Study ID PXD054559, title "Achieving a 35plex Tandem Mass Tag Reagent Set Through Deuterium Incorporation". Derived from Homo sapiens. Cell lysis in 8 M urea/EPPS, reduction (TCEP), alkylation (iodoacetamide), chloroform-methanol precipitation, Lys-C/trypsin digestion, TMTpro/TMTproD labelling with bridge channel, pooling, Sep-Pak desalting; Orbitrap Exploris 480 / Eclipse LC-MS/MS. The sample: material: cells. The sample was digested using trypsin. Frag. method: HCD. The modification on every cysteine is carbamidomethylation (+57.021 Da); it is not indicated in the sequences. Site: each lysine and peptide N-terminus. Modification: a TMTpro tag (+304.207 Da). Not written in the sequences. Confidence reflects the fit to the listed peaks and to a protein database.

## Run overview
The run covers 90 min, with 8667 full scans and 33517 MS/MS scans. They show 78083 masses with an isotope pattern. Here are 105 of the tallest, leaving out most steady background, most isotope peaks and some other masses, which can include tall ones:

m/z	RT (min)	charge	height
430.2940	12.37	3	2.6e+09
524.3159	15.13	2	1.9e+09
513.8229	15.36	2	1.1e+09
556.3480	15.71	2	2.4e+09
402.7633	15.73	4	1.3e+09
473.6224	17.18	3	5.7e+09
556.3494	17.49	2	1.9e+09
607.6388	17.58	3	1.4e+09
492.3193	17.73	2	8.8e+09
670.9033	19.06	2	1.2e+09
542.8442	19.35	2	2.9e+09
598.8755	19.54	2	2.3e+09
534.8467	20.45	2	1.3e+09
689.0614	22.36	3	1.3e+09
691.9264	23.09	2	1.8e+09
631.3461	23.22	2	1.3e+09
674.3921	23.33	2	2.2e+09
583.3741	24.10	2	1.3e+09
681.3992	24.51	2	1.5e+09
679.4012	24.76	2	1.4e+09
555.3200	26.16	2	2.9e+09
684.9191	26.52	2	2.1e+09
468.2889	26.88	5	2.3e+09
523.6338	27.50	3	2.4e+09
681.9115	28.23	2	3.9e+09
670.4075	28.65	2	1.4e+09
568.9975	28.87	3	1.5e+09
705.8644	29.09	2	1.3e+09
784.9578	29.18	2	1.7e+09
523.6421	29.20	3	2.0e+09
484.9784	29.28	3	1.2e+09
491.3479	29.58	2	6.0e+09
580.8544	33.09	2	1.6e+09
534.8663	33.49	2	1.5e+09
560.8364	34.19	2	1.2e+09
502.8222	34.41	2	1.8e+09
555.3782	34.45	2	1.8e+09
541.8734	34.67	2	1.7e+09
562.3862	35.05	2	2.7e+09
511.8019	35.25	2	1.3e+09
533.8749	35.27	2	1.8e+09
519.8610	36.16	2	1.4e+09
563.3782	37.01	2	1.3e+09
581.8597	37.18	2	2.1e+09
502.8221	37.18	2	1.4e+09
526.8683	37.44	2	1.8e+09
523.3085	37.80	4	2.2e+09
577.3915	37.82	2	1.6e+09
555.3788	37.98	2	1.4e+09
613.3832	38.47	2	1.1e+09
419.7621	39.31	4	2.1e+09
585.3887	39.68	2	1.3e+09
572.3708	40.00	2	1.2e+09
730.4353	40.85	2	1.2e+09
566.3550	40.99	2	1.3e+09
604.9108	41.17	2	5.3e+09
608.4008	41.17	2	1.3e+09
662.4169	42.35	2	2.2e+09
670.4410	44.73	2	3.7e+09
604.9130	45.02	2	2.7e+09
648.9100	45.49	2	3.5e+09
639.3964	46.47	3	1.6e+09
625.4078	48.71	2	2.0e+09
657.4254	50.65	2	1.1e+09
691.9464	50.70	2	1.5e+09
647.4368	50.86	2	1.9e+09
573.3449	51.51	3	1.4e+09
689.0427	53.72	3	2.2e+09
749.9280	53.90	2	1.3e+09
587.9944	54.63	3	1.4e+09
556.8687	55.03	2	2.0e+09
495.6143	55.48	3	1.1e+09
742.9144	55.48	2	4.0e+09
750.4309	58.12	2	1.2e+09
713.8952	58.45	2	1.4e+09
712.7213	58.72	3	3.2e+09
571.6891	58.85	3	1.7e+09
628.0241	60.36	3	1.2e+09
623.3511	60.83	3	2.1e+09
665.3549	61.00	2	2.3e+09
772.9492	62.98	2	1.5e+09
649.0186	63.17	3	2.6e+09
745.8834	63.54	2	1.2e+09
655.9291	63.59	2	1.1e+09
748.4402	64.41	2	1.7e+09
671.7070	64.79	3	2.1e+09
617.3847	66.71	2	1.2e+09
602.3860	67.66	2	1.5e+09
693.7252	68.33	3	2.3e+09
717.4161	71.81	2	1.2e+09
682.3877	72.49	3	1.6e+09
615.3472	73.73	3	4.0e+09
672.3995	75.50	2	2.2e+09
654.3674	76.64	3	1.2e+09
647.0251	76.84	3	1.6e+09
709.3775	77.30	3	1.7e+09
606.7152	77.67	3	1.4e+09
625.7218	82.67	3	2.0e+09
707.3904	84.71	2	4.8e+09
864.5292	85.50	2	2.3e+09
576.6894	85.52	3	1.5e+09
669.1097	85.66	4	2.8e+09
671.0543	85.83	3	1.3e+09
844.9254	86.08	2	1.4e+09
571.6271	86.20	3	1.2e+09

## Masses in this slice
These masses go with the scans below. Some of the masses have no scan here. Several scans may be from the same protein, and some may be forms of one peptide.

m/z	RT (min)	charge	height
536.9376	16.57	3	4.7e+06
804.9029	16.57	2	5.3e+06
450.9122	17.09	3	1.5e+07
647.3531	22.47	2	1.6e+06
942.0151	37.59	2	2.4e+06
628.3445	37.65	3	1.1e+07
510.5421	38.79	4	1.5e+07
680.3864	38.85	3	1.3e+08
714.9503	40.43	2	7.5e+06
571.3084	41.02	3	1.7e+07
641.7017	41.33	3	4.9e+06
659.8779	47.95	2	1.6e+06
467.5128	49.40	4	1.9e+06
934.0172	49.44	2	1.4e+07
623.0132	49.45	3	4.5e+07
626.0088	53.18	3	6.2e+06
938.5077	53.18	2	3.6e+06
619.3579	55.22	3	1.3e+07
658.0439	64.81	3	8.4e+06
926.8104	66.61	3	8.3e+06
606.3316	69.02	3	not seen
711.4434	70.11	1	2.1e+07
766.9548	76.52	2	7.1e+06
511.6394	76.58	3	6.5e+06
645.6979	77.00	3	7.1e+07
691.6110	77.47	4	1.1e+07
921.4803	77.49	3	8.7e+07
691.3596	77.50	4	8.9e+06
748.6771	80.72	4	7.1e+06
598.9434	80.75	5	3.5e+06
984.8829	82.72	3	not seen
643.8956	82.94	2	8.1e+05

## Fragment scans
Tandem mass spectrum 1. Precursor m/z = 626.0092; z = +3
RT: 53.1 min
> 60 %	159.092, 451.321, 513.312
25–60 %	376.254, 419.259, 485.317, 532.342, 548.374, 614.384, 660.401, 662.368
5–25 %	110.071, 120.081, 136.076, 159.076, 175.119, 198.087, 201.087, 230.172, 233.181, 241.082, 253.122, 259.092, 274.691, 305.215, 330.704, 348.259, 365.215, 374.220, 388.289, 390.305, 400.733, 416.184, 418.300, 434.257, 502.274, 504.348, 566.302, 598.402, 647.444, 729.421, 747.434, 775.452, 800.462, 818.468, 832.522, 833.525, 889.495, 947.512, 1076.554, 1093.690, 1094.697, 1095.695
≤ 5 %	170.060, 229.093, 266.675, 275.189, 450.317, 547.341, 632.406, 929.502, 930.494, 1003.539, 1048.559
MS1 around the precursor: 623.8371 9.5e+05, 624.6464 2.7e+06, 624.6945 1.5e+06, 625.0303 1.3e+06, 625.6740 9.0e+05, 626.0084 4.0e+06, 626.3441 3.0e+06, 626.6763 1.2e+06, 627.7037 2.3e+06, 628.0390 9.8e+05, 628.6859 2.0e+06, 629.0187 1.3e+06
Proposed sequence: NLQSAEEWYK (prob. 99%)
From: Alpha-internexin (INA, Q16352)
Fragment annotation: 136.08 Imm-Y, 159.08 int(SA), 159.09 Imm-W, 201.09 int(AE), 241.08 int(EE-H2O), 259.09 int(EE), 305.22 cleaved tag, 400.73 y3^2, 419.26 b1, 451.32 y1, 504.35 a2, 532.34 b2, 614.38 y2, 632.41 a3, 660.40 b3, 729.42 b4-H2O, 747.43 b4, 800.46 y3, 818.47 b5, 929.50 y4, 930.49 b6-NH3, 947.51 b6, 1048.56 a7, 1076.55 b7

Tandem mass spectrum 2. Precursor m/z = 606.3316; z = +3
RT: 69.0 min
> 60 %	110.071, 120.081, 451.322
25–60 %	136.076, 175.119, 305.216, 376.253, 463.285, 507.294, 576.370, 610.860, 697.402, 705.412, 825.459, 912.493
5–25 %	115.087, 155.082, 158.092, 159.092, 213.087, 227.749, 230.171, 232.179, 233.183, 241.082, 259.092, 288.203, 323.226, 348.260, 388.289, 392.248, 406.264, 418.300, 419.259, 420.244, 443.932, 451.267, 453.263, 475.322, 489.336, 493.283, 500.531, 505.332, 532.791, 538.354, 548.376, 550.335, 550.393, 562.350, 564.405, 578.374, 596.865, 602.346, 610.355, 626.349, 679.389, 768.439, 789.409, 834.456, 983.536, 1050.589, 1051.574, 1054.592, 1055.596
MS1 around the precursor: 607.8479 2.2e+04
Proposed sequence: TGIEEASGAFVYLR (prob. 99%)
From: Tyrosine-protein phosphatase non-receptor type 6 (PTPN6, P29350)
Fragment annotation: 120.08 Imm-F, 136.08 Imm-Y, 158.09 y1-NH3, 175.12 y1, 241.08 int(EE-H2O), 259.09 int(EE), 288.20 y2, 305.22 cleaved tag, 406.26 b1, 451.27 y3, 463.29 b2, 548.38 a3, 550.34 y4, 576.37 b3, 697.40 y5, 705.41 b4, 768.44 y6, 825.46 y7, 834.46 b5, 912.49 y8, 983.54 y9

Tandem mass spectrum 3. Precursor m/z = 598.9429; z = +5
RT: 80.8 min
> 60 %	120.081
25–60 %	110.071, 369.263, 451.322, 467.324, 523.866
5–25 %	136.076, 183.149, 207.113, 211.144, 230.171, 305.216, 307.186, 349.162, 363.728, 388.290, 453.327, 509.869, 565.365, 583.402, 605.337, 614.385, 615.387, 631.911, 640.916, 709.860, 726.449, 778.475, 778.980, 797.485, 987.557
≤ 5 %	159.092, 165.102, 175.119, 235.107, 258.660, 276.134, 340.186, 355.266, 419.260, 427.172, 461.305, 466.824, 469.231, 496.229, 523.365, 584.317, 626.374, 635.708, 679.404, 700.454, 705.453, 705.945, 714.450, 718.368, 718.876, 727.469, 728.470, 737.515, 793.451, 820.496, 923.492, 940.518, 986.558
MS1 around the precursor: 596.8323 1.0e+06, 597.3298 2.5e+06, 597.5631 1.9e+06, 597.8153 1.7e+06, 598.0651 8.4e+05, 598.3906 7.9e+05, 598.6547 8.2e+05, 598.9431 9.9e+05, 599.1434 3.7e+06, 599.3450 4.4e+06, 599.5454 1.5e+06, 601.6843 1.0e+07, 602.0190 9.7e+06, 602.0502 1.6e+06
Proposed sequence: KPVLFSFQPNHFFNNNK (prob. 99%)
From: Intermembrane lipid transfer protein VPS13A (VPS13A, Q96RL7)
Fragment annotation: 110.07 Imm-H, 120.08 Imm-F, 207.11 int(FS-CO), 235.11 int(FS), 276.13 int(FQ), 305.22 cleaved tag, 349.16 int(PNH), 369.26 b1^2, 451.32 y1, 467.32 b3^2, 496.23 int(PNHF), 523.87 b4^2, 565.37 y2, 631.91 b6-H2O^2, 640.92 b6^2, 679.40 y3, 705.45 b7-H2O^2, 705.95 b7-NH3^2, 709.86 y9-NH3^2, 714.45 b7^2, 718.37 y9^2, 718.88 y9^2 isotope, 737.52 b1, 778.48 b8^2, 778.98 b8^2 isotope, 793.45 y4, 923.49 y5-NH3, 940.52 y5

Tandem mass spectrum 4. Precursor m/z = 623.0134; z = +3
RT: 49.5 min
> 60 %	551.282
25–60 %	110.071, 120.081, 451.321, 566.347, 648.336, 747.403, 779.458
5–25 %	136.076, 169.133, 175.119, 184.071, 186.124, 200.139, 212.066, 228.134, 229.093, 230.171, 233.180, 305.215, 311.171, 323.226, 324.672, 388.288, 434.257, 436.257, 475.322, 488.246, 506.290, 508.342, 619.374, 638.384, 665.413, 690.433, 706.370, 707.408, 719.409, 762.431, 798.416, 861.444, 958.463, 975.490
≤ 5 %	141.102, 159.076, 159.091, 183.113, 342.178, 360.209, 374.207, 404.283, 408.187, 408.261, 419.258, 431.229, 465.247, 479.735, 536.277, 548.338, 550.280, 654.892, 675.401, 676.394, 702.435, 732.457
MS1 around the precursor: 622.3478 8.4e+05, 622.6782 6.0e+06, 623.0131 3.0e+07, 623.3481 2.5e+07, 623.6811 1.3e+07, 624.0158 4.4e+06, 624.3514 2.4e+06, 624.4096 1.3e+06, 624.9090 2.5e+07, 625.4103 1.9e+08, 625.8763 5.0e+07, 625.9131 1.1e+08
Proposed sequence: MDPVNNINVDK (prob. 99%)
From: Lipopolysaccharide-responsive and beige-like anchor protein (LRBA, P50851)
Fragment annotation: 200.14 int(NI-CO), 228.13 int(NI), 229.09 int(NN), 305.22 cleaved tag, 311.17 int(PVN), 342.18 int(NNI), 408.26 a1, 436.26 b1, 451.32 y1, 548.34 y2-H2O, 551.28 b2, 566.35 y2, 648.34 b3, 665.41 y3, 719.41 a4, 747.40 b4, 762.43 y4-NH3, 779.46 y4, 861.44 b5, 958.46 b6-NH3, 975.49 b6

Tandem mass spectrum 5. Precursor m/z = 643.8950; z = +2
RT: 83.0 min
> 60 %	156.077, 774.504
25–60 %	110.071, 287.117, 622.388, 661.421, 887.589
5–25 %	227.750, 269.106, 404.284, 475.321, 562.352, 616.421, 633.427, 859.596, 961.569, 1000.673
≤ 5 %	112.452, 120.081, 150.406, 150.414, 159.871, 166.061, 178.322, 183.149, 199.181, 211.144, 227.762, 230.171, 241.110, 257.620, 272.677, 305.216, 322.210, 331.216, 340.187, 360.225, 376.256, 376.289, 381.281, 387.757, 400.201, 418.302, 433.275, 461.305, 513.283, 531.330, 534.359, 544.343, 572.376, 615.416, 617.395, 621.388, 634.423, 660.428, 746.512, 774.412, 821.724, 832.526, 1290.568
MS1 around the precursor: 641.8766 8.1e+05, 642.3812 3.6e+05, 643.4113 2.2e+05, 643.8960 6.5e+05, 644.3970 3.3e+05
Proposed sequence: VGTVLLIMH (prob. 99%)
From: Lipopolysaccharide-responsive and beige-like anchor protein (LRBA, P50851)
Fragment annotation: 110.07 Imm-H, 156.08 y1, 269.11 y2-H2O, 287.12 y2, 305.22 cleaved tag, 376.29 a1, 400.20 y3, 404.28 b1, 461.31 b2, 513.28 y4, 534.36 a3, 544.34 b3-H2O, 562.35 b3, 633.43 a4, 661.42 b4, 746.51 a5, 774.50 b5, 859.60 a6, 887.59 b6, 1000.67 b7

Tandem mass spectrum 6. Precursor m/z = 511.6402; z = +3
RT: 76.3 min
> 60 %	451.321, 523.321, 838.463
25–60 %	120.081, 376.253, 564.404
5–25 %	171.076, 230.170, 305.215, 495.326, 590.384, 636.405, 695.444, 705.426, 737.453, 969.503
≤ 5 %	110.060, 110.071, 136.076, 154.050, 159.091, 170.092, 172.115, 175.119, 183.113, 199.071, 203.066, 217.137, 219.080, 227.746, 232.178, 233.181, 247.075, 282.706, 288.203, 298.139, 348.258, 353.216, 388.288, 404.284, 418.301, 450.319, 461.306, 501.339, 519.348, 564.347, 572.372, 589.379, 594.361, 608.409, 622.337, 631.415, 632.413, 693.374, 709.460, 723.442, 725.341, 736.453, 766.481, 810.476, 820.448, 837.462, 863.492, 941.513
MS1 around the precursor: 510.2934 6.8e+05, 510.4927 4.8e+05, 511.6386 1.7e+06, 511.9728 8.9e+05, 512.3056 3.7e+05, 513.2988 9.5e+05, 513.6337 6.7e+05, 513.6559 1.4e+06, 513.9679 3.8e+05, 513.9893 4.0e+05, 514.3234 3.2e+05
Proposed sequence: AFLSDMIK (prob. 99%)
From: Lipopolysaccharide-responsive and beige-like anchor protein (LRBA, P50851)
Fragment annotation: 120.08 Imm-F, 203.07 int(SD), 219.08 int(DM-CO), 247.08 int(DM), 282.71 y2^2, 305.22 cleaved tag, 348.26 a1, 376.25 b1, 451.32 y1, 495.33 a2, 523.32 b2, 564.40 y2, 608.41 a3, 636.41 b3, 695.44 y3, 705.43 b4-H2O, 723.44 b4, 810.48 y4, 820.45 b5-H2O, 838.46 b5, 941.51 a6, 969.50 b6

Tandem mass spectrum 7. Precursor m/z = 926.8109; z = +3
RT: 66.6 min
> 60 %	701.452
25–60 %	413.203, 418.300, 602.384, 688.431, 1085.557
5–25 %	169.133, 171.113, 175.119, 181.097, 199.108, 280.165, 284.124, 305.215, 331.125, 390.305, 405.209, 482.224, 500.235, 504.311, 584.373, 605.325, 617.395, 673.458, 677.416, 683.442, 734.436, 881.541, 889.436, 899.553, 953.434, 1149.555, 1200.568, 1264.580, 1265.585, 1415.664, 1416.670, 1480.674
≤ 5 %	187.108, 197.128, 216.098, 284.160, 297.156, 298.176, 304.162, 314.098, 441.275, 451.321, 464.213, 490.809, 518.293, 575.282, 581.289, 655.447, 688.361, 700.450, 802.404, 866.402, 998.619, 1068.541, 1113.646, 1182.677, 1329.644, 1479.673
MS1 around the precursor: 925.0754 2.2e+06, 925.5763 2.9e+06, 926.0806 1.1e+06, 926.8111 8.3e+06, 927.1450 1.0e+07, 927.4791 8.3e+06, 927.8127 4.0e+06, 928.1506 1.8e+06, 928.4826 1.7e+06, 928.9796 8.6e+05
Proposed sequence: LPSVPTVDSVSQDPVSNM[+15.9949]SITER (prob. 99%)
From: Lipopolysaccharide-responsive and beige-like anchor protein (LRBA, P50851)
Fragment annotation: 169.13 int(VP-CO), 171.11 int(PT-CO), 175.12 y1, 181.10 int(PT-H2O), 187.11 int(SV), 197.13 int(VP), 199.11 int(PT), 216.10 int(SQ), 280.17 int(VPT-H2O), 284.16 int(PSV), 298.18 int(VPT), 304.16 y2, 305.22 cleaved tag, 331.13 int(SQD), 390.31 a1, 405.21 y3, 413.20 int(PTVD), 418.30 b1, 500.24 int(PTVDS), 518.29 y4, 575.28 y10^2, 584.37 b3-H2O, 602.38 b3, 605.33 y5, 673.46 a4, 683.44 b4-H2O, 688.36 y6-CH4SO, 701.45 b4, 802.40 y7-CH4SO, 866.40 y7, 881.54 b6-H2O, 889.44 y8-CH4SO, 899.55 b6, 953.43 y8, 998.62 b7, 1085.56 y10-CH4SO, 1113.65 b8, 1149.56 y10, 1182.68 b9-H2O, 1264.58 y11, 1265.59 y11 isotope, 1479.67 y13, 1480.67 y13 isotope

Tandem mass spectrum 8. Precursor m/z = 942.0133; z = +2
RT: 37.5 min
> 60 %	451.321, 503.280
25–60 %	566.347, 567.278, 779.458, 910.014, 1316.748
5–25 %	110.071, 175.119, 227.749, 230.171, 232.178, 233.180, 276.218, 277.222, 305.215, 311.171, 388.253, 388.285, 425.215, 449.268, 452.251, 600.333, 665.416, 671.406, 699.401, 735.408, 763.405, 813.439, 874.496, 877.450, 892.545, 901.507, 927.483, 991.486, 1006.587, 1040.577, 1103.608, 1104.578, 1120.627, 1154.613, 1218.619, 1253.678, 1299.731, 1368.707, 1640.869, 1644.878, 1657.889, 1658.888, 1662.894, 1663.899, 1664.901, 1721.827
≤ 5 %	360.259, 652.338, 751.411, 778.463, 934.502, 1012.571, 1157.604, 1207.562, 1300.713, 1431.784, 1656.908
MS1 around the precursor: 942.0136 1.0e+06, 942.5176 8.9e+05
Relative to scan 4, this peptide measures about 15.99 Da heavier. The peaks in common include scan 4's y1, y2, y3 and y4. Moved by the same mass: scan 4's b1 to 452.25, b2 to 567.28, b4 to 763.41, b5 to 877.45, b6 to 991.49.
Proposed sequence: M[+15.9949]DPVNNINVDK (prob. 99%)
From: Lipopolysaccharide-responsive and beige-like anchor protein (LRBA, P50851)
Fragment annotation: 305.22 cleaved tag, 311.17 int(PVN), 425.22 int(PVNN), 451.32 y1, 452.25 b1, 503.28 b2-CH4SO, 566.35 y2, 567.28 b2, 600.33 b3-CH4SO, 665.42 y3, 699.40 b4-CH4SO, 735.41 a4, 763.41 b4, 779.46 y4, 813.44 b5-CH4SO, 877.45 b5, 892.55 y5, 910.01 precursor-CH4SO^2, 927.48 b6-CH4SO, 991.49 b6, 1006.59 y6, 1040.58 b7-CH4SO, 1103.61 y7-NH3, 1104.58 b7, 1120.63 y7, 1154.61 b8-CH4SO, 1218.62 b8, 1253.68 b9-CH4SO, 1299.73 y9-NH3, 1316.75 y9, 1368.71 b10-CH4SO, 1431.78 y10

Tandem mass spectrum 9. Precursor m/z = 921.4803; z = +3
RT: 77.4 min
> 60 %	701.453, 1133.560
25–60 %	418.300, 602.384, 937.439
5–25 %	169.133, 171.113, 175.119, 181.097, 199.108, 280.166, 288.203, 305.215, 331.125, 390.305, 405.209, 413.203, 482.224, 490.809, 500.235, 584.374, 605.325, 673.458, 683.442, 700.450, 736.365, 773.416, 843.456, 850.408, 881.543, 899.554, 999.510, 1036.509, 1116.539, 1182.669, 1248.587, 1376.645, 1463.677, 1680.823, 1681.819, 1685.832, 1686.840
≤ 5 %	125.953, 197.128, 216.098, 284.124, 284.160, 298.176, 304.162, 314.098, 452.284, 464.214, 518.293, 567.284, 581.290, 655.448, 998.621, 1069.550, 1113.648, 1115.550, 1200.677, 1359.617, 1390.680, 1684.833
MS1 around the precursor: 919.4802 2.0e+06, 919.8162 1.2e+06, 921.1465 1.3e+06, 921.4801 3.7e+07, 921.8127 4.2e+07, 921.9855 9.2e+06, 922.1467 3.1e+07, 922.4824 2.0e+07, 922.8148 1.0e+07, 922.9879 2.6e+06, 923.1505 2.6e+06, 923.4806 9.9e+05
Against scan 7, this peptide measures about 15.99 Da lighter. Recurring here: scan 7's b6, b7, b8, y1, y2, y3, y4 and y5. Moved by the same mass, divided by the ion's charge: scan 7's y7 to 850.41, y8 to 937.44, y10 to 1133.56, y10^2 to 567.28, y11 to 1248.59.
Proposed sequence: LPSVPTVDSVSQDPVSNMSITER (prob. 99%)
From: Lipopolysaccharide-responsive and beige-like anchor protein (LRBA, P50851)
Fragment annotation: 169.13 int(VP-CO), 171.11 int(PT-CO), 175.12 y1, 181.10 int(PT-H2O), 197.13 int(VP), 199.11 int(PT), 216.10 int(SQ), 280.17 int(VPT-H2O), 284.16 int(PSV), 298.18 int(VPT), 304.16 y2, 305.22 cleaved tag, 331.13 int(SQD), 390.31 a1, 405.21 y3, 413.20 int(PTVD), 418.30 b1, 500.24 int(PTVDS), 518.29 y4, 567.28 y10^2, 584.37 b3-H2O, 602.38 b3, 605.33 y5, 673.46 a4, 683.44 b4-H2O, 701.45 b4, 736.37 y6, 850.41 y7, 881.54 b6-H2O, 899.55 b6, 937.44 y8, 998.62 b7, 1036.51 y9, 1113.65 b8, 1115.55 y10-H2O, 1116.54 y10-NH3, 1133.56 y10, 1182.67 b9-H2O, 1200.68 b9, 1248.59 y11, 1359.62 y12-NH3, 1376.65 y12, 1463.68 y13

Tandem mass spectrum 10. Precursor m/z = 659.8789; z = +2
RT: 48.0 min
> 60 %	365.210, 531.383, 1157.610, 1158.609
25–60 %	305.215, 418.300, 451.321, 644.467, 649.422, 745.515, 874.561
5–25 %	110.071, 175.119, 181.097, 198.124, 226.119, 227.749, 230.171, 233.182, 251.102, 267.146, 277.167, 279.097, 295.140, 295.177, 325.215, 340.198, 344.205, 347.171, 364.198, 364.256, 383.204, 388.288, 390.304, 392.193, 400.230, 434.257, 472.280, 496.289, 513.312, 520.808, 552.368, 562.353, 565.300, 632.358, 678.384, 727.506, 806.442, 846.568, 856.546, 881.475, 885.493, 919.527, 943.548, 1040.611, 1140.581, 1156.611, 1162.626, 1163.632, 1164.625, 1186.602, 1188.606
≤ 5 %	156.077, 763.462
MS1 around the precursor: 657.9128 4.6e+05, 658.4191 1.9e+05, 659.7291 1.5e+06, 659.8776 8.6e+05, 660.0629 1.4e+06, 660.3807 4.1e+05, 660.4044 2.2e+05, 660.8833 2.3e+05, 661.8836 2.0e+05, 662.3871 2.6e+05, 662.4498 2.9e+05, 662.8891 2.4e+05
Proposed sequence: EMIQLPGAR (prob. 80%); else something unlisted (prob. 20%)
From: NADPH:adrenodoxin oxidoreductase, mitochondrial (FDXR, P22570), if the peptide is right
Fragment annotation: 175.12 y1, 305.22 cleaved tag, 383.20 y4-NH3, 400.23 y4, 434.26 b1, 496.29 y5-NH3, 513.31 y5, 565.30 b2, 678.38 b3, 806.44 b4, 885.49 y8, 919.53 b5

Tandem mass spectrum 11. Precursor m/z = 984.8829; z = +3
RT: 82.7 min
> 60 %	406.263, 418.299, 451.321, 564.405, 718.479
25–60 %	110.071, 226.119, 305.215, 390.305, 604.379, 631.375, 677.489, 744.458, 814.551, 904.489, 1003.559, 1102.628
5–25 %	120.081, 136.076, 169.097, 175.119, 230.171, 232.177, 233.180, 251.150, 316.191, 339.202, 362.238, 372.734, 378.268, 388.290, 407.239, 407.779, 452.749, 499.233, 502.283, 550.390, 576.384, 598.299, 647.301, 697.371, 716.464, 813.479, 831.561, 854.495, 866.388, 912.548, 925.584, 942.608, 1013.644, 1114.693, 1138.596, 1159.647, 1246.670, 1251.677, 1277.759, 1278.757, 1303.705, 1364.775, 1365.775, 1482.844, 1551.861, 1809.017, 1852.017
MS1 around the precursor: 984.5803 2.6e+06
Proposed sequence: TPQICVVGSGPAGFYTAQHLLK (prob. 99%)
From: NADPH:adrenodoxin oxidoreductase, mitochondrial (FDXR, P22570)
Fragment annotation: 110.07 Imm-H, 120.08 Imm-F, 136.08 Imm-Y, 169.10 int(PA), 226.12 int(PQ), 251.15 int(HL), 305.22 cleaved tag, 339.20 int(PQI), 378.27 a1, 406.26 b1, 407.78 y4^2, 451.32 y1, 499.23 int(PQIC), 564.41 y2, 598.30 int(PQICV), 631.38 b3, 677.49 y3, 697.37 int(PQICVV), 716.46 a4, 744.46 b4, 814.55 y4, 904.49 b5, 925.58 y5-NH3, 942.61 y5, 1003.56 b6, 1013.64 y6, 1102.63 b7, 1114.69 y7, 1159.65 b8, 1246.67 b9, 1277.76 y8, 1278.76 y8 isotope, 1303.71 b10

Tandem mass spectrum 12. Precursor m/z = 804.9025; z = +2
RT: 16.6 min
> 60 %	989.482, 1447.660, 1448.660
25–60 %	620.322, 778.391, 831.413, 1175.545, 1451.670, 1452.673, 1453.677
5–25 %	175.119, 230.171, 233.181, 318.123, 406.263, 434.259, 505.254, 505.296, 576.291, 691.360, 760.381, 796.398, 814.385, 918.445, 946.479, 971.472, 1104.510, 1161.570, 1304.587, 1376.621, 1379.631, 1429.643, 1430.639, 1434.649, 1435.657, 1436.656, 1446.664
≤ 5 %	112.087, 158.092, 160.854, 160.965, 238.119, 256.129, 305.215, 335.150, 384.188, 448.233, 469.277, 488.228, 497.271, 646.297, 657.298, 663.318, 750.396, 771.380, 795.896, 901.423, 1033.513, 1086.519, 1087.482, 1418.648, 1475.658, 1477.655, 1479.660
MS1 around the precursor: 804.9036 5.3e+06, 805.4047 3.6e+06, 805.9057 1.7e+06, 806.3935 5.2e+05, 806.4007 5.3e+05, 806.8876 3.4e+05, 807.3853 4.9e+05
Proposed sequence: EADASPASAGICR (prob. 99%)
From: Nuclear pore complex protein Nup85 (NUP85, Q9BW27)
Fragment annotation: 112.09 Imm-R-NH3, 158.09 y1-NH3, 175.12 y1, 238.12 int(ASP-H2O), 256.13 int(ASP), 305.22 cleaved tag, 318.12 y2-NH3, 335.15 y2, 384.19 int(PASAG), 406.26 a1, 434.26 b1, 448.23 y3, 488.23 y4-NH3, 497.27 int(PASAGI), 505.25 y4, 505.30 b2, 576.29 y5, 620.32 b3, 646.30 y6-NH3, 663.32 y6, 691.36 b4, 750.40 a5, 760.38 b5-H2O, 778.39 b5, 795.90 precursor-H2O^2, 796.40 precursor-H2O^2 isotope, 814.39 y8-NH3, 831.41 y8, 901.42 y9-NH3, 918.45 y9, 946.48 b7, 971.47 y10-H2O, 989.48 y10, 1033.51 b8, 1087.48 y11-NH3, 1104.51 y11, 1161.57 b10, 1175.55 y12

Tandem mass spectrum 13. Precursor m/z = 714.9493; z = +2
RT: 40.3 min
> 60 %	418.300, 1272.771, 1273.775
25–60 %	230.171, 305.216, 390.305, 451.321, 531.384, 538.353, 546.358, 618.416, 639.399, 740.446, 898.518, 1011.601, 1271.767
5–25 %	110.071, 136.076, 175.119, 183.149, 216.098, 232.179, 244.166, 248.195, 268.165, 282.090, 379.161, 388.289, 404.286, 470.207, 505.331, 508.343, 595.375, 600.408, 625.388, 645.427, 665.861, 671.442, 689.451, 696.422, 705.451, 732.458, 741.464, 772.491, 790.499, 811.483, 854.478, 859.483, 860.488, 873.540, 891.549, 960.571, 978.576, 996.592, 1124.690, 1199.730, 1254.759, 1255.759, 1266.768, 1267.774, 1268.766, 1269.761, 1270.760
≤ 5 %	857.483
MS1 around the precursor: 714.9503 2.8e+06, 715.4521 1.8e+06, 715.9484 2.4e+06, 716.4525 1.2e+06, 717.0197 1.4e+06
Proposed sequence: ILSATTSK (prob. 99%)
From: Alpha-internexin (INA, Q16352)
Fragment annotation: 305.22 cleaved tag, 390.31 a1, 418.30 b1, 451.32 y1, 531.38 b2, 538.35 y2, 600.41 b3-H2O, 618.42 b3, 639.40 y3, 671.44 b4-H2O, 689.45 b4, 740.45 y4, 772.49 b5-H2O, 790.50 b5, 811.48 y5, 873.54 b6-H2O, 891.55 b6, 898.52 y6, 960.57 b7-H2O, 978.58 b7, 1011.60 y7

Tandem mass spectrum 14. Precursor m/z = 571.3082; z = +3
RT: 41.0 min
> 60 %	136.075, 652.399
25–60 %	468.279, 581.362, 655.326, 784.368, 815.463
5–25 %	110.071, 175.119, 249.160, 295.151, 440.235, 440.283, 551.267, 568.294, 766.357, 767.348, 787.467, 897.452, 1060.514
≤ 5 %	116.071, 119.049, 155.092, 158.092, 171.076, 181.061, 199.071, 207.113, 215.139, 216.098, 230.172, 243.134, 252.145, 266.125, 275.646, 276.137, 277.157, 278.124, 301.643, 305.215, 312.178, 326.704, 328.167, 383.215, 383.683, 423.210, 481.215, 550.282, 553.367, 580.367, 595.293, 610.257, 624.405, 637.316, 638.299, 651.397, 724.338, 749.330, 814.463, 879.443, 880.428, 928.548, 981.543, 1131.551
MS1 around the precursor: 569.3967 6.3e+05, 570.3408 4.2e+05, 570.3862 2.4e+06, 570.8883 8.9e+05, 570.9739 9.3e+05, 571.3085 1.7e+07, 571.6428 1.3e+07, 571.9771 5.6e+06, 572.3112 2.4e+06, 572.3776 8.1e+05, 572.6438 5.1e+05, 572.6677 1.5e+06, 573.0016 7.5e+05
Proposed sequence: YIAYIESQGAHR (prob. 99%)
From: Lysine-specific demethylase 4A (KDM4A, O75164)
Fragment annotation: 110.07 Imm-H, 136.08 Imm-Y, 158.09 y1-NH3, 175.12 y1, 215.14 int(IE-CO), 216.10 int(SQ), 243.13 int(IE), 266.13 int(GAH), 276.14 y5-NH3^2, 295.15 y2-NH3, 305.22 cleaved tag, 312.18 y2, 328.17 y6^2, 383.22 y3, 383.68 y7-H2O^2, 423.21 y4-NH3, 440.24 y4, 440.28 a1, 468.28 b1, 551.27 y5-NH3, 553.37 a2, 568.29 y5, 581.36 b2, 624.41 a3, 637.32 y6-H2O, 638.30 y6-NH3, 652.40 b3, 655.33 y6, 766.36 y7-H2O, 767.35 y7-NH3, 784.37 y7, 787.47 a4, 815.46 b4, 879.44 y8-H2O, 880.43 y8-NH3, 897.45 y8, 928.55 b5, 1060.51 y9, 1131.55 y10

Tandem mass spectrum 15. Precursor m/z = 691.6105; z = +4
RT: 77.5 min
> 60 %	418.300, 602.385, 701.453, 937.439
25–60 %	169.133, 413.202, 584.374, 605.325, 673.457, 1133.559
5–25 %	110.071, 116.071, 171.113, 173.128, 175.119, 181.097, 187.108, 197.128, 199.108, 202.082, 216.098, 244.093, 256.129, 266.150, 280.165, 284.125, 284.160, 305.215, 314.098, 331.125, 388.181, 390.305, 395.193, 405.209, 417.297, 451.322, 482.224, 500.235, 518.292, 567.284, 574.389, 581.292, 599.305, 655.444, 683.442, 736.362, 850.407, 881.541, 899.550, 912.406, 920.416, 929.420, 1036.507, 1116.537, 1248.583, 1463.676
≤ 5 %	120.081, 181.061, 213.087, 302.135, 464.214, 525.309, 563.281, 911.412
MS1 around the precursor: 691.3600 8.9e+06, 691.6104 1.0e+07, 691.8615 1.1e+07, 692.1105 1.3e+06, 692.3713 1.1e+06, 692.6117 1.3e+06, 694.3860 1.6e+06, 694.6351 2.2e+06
Proposed sequence: LPSVPTVDSVSQDPVSNMSITER via the M+1 peak (prob. 98%)
From: Lipopolysaccharide-responsive and beige-like anchor protein (LRBA, P50851)
Fragment annotation: 169.13 int(VP-CO), 171.11 int(PT-CO), 175.12 y1, 181.10 int(PT-H2O), 187.11 int(SV), 197.13 int(VP), 199.11 int(PT), 202.08 int(SN), 213.09 int(DP), 216.10 int(SQ), 244.09 int(QD), 266.15 int(PSV-H2O), 284.13 int(VDS-H2O), 284.16 int(PSV), 302.14 int(VDS), 305.22 cleaved tag, 331.13 int(SQD), 388.18 y3-NH3, 390.31 a1, 405.21 y3, 413.20 int(PTVD), 418.30 b1, 500.24 int(PTVDS), 518.29 y4, 567.28 y10^2, 574.39 a3, 584.37 b3-H2O, 599.31 int(PTVDSV), 602.39 b3, 605.33 y5, 673.46 a4, 683.44 b4-H2O, 701.45 b4, 736.36 y6, 850.41 y7, 881.54 b6-H2O, 899.55 b6, 920.42 y8-NH3, 937.44 y8, 1036.51 y9, 1116.54 y10-NH3, 1133.56 y10, 1248.58 y11, 1463.68 y13

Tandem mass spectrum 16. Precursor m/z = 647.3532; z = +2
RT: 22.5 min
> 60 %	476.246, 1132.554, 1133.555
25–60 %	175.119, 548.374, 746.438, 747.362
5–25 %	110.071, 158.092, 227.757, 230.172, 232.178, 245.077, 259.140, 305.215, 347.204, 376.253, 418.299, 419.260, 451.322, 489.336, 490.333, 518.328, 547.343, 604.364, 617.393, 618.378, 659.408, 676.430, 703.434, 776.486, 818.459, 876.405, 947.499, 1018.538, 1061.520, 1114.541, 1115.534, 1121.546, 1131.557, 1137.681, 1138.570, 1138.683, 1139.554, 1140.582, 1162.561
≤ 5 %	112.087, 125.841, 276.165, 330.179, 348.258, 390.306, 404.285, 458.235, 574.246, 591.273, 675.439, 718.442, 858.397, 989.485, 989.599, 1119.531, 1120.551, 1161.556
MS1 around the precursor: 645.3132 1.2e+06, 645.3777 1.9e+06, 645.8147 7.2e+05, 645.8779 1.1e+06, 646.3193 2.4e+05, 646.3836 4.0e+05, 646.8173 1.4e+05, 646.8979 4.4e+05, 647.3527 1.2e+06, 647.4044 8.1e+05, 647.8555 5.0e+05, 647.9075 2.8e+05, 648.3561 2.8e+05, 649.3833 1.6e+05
Proposed sequence: LEGVDEATR (prob. 99%)
From: NADPH:adrenodoxin oxidoreductase, mitochondrial (FDXR, P22570)
Fragment annotation: 112.09 Imm-R-NH3, 158.09 y1-NH3, 175.12 y1, 259.14 y2-NH3, 276.17 y2, 305.22 cleaved tag, 330.18 y3-NH3, 347.20 y3, 390.31 a1, 418.30 b1, 458.24 y4-H2O, 476.25 y4, 547.34 b2, 574.25 y5-NH3, 591.27 y5, 604.36 b3, 675.44 a4, 703.43 b4, 747.36 y7, 818.46 b5, 858.40 y8-H2O, 876.41 y8, 947.50 b6, 1018.54 b7

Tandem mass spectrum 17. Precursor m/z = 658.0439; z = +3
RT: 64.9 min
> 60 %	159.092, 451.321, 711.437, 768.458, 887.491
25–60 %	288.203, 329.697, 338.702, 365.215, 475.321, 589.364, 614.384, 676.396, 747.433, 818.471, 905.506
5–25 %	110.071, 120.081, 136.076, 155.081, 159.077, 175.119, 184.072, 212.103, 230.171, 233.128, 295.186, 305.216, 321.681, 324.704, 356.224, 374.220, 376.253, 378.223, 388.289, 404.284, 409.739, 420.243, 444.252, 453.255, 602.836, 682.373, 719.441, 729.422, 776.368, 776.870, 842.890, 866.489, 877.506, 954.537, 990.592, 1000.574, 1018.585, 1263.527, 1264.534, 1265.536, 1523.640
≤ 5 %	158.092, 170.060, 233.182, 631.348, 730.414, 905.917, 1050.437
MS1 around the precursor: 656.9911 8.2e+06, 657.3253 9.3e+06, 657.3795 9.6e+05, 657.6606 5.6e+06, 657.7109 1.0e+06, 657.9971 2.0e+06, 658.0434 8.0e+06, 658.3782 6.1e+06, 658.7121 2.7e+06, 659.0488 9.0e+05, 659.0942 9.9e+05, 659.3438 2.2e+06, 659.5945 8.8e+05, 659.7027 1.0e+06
Proposed sequence: unidentified

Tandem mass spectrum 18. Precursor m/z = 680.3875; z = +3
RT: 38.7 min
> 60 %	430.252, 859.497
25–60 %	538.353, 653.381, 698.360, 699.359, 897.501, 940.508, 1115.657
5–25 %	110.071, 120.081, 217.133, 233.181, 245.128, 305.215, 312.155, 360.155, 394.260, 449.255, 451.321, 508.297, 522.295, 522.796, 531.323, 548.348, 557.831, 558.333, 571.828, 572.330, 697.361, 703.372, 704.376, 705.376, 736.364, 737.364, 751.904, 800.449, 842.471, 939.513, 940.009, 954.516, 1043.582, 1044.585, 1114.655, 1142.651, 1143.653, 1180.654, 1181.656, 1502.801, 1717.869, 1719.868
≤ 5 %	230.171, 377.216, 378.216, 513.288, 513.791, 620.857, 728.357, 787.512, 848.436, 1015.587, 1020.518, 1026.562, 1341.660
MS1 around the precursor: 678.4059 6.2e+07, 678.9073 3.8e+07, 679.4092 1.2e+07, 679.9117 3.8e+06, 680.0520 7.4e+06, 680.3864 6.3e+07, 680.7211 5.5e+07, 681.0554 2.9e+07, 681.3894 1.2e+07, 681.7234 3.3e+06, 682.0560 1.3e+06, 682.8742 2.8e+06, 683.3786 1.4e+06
Proposed sequence: SRPVDPSVPFDSK (prob. 99%)
From: NADPH:adrenodoxin oxidoreductase, mitochondrial (FDXR, P22570)
Fragment annotation: 120.08 Imm-F, 217.13 int(PF-CO), 245.13 int(PF), 305.22 cleaved tag, 312.16 int(PVD), 360.16 int(PFD), 430.25 b5^2, 449.26 y5^2, 451.32 y1, 513.29 b7-H2O^2, 513.79 b7-H2O^2 isotope, 522.30 b7^2, 522.80 b7^2 isotope, 531.32 b2-NH3, 538.35 y2, 548.35 b2, 571.83 b8^2, 653.38 y3, 800.45 y4, 842.47 b5-NH3, 859.50 b5, 897.50 y5, 1015.59 a7, 1026.56 b7-NH3, 1043.58 b7, 1044.59 b7 isotope, 1114.66 a8, 1115.66 a8 isotope, 1142.65 b8, 1180.65 y8

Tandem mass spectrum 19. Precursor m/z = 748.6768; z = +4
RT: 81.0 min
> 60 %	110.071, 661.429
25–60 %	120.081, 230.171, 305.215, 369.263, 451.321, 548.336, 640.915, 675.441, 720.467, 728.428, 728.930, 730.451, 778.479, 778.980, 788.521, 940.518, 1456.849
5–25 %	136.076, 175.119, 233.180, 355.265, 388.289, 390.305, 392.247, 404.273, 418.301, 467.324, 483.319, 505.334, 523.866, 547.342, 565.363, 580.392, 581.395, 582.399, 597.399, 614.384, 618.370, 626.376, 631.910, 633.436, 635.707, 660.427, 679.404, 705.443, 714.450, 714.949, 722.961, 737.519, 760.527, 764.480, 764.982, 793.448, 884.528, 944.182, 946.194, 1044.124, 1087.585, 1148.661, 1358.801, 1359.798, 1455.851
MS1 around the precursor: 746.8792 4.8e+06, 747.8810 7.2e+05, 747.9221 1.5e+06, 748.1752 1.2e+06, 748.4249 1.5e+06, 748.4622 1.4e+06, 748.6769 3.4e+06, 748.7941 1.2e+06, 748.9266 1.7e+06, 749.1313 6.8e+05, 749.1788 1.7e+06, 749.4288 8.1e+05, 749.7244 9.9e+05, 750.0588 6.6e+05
Proposed sequence: KPVLFSFQPNHFFNNNK via the M+1 peak (prob. 85%); else KPVLFSFQPN[+0.9840]HFFNNNK (prob. 10%)
Deamidation and a 13C precursor both add about 1 Da.
From: Intermembrane lipid transfer protein VPS13A (VPS13A, Q96RL7)
Fragment annotation (first sequence): 110.07 Imm-H, 120.08 Imm-F, 305.22 cleaved tag, 369.26 b1^2, 451.32 y1, 467.32 b3^2, 523.87 b4^2, 548.34 y2-NH3, 565.36 y2, 597.40 b5^2, 631.91 b6-H2O^2, 640.92 b6^2, 679.40 y3, 705.44 b7-H2O^2, 714.45 b7^2, 714.95 b7^2 isotope, 737.52 b1, 778.48 b8^2, 778.98 b8^2 isotope, 793.45 y4, 940.52 y5, 1087.59 y6

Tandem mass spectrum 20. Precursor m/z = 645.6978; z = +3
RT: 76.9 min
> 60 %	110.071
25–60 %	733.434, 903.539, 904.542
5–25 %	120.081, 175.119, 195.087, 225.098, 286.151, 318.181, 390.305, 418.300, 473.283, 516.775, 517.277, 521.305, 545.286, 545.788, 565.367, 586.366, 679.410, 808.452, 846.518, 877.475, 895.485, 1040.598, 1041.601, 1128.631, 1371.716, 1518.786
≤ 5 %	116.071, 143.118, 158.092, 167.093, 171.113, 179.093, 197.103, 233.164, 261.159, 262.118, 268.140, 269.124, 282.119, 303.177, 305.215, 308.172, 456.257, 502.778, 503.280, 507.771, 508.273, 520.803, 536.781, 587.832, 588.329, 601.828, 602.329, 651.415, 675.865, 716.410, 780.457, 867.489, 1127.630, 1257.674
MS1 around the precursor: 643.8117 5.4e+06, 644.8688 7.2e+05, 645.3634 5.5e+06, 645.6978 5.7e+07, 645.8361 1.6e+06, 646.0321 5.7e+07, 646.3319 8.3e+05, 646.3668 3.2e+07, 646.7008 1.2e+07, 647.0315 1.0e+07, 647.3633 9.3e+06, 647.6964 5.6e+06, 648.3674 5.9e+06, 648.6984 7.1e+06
Proposed sequence: LFNESHGIFLGLQR (prob. 99%)
From: Nuclear pore complex protein Nup85 (NUP85, Q9BW27)
Fragment annotation: 110.07 Imm-H, 120.08 Imm-F, 143.12 int(GI-CO), 158.09 y1-NH3, 167.09 int(HG-CO), 171.11 int(GI), 175.12 y1, 195.09 int(HG), 197.10 int(SH-CO), 225.10 int(SH), 233.16 int(IF-CO), 261.16 int(IF), 262.12 int(FN), 282.12 int(SHG), 286.15 y2-NH3, 303.18 y2, 305.22 cleaved tag, 308.17 int(HGI), 318.18 int(GIF), 390.31 a1, 418.30 b1, 456.26 y4-NH3, 473.28 y4, 507.77 b6-H2O^2, 516.78 b6^2, 517.28 b6^2 isotope, 520.80 y9^2, 521.31 y9^2 isotope, 545.29 b7^2, 545.79 b7^2 isotope, 565.37 b2, 586.37 y5, 601.83 b8^2, 651.42 a3, 679.41 b3, 716.41 y6-NH3, 733.43 y6, 780.46 a4, 808.45 b4, 846.52 y7, 867.49 a5, 877.48 b5-H2O, 895.49 b5, 903.54 y8, 904.54 y8 isotope, 1040.60 y9, 1127.63 y10

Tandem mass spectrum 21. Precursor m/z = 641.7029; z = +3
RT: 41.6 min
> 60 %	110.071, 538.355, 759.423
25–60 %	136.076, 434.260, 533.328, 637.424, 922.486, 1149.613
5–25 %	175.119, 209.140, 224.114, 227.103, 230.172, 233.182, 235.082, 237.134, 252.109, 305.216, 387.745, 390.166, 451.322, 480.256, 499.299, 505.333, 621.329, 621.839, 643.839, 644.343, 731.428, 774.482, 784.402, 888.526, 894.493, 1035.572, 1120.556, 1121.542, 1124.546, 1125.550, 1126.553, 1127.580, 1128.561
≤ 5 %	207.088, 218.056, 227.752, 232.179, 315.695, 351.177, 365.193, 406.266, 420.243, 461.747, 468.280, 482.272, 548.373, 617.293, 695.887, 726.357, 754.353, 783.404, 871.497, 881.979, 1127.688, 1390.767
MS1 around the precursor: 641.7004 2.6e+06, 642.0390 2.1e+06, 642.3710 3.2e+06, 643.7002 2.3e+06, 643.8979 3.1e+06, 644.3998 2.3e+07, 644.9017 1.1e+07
Proposed sequence: EVPEYLNHVSK (prob. 99%)
From: Cullin-4A (CUL4A, Q13619)
Fragment annotation: 110.07 Imm-H, 136.08 Imm-Y, 209.14 int(HV-CO), 224.11 int(NH-CO), 227.10 int(PE), 237.13 int(HV), 252.11 int(NH), 305.22 cleaved tag, 351.18 int(NHV), 365.19 int(LNH), 387.75 y4^2, 390.17 int(PEY), 406.27 a1, 434.26 b1, 451.32 y1, 505.33 a2, 533.33 b2, 538.36 y2, 617.29 int(PEYLN), 637.42 y3, 643.84 b8^2, 644.34 b8^2 isotope, 695.89 y9^2, 731.43 a4, 754.35 int(PEYLNH), 759.42 b4, 774.48 y4, 871.50 y5-NH3, 888.53 y5, 894.49 a5, 922.49 b5, 1035.57 b6, 1149.61 b7, 1390.77 y9

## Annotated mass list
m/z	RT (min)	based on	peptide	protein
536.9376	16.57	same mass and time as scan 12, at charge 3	EADASPASAGICR	NUP85
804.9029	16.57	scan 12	EADASPASAGICR	NUP85
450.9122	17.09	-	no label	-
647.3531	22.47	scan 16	LEGVDEATR	FDXR
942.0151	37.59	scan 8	M[+15.9949]DPVNNINVDK	LRBA
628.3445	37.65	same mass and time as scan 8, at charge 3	M[+15.9949]DPVNNINVDK	LRBA
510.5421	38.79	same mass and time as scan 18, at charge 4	SRPVDPSVPFDSK	FDXR
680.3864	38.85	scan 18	SRPVDPSVPFDSK	FDXR
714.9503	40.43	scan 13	ILSATTSK	INA
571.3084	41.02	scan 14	YIAYIESQGAHR	KDM4A
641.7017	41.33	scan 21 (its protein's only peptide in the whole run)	EVPEYLNHVSK	CUL4A (rests on one peptide)
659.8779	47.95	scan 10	EMIQLPGAR (uncertain)	FDXR, if the peptide is right
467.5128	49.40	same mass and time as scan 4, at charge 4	MDPVNNINVDK	LRBA
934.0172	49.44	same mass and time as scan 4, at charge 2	MDPVNNINVDK	LRBA
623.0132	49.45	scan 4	MDPVNNINVDK	LRBA
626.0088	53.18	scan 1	NLQSAEEWYK	INA
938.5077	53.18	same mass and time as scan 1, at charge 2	NLQSAEEWYK	INA
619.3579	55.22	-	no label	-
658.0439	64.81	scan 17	no label	-
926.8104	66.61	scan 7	LPSVPTVDSVSQDPVSNM[+15.9949]SITER	LRBA
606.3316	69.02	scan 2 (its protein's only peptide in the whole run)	TGIEEASGAFVYLR	PTPN6 (rests on one peptide)
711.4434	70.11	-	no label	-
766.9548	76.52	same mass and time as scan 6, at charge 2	AFLSDMIK	LRBA
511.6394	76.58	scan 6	AFLSDMIK	LRBA
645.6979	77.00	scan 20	LFNESHGIFLGLQR	NUP85
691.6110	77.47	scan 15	LPSVPTVDSVSQDPVSNMSITER via the M+1 peak	LRBA
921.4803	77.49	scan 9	LPSVPTVDSVSQDPVSNMSITER	LRBA
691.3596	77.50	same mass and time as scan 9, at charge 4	LPSVPTVDSVSQDPVSNMSITER	LRBA
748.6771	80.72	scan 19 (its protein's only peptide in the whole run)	KPVLFSFQPNHFFNNNK via the M+1 peak	VPS13A (rests on one peptide)
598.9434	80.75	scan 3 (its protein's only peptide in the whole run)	KPVLFSFQPNHFFNNNK	VPS13A (rests on one peptide)
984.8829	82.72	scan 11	TPQICVVGSGPAGFYTAQHLLK	FDXR
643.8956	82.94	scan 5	VGTVLLIMH	LRBA

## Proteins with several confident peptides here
- Scans 1 and 13: 2 peptides of Alpha-internexin (INA, Q16352). These scans cover residues 279-288 and 431-438 of its 499 residues.
- Scans 4, 5, 6, 7, 8, 9 and 15: 4 peptides of Lipopolysaccharide-responsive and beige-like anchor protein (LRBA, P50851). These scans cover residues 239-249, 611-619, 841-848 and 1777-1799 of its 2863 residues.
- Scans 11, 16 and 18: 3 peptides of NADPH:adrenodoxin oxidoreductase, mitochondrial (FDXR, P22570). These scans cover residues 38-59, 333-341 and 364-376 of its 491 residues. Scan 10 may belong here too.
- Scans 12 and 20: 2 peptides of Nuclear pore complex protein Nup85 (NUP85, Q9BW27). These scans cover residues 71-84 and 219-231 of its 656 residues.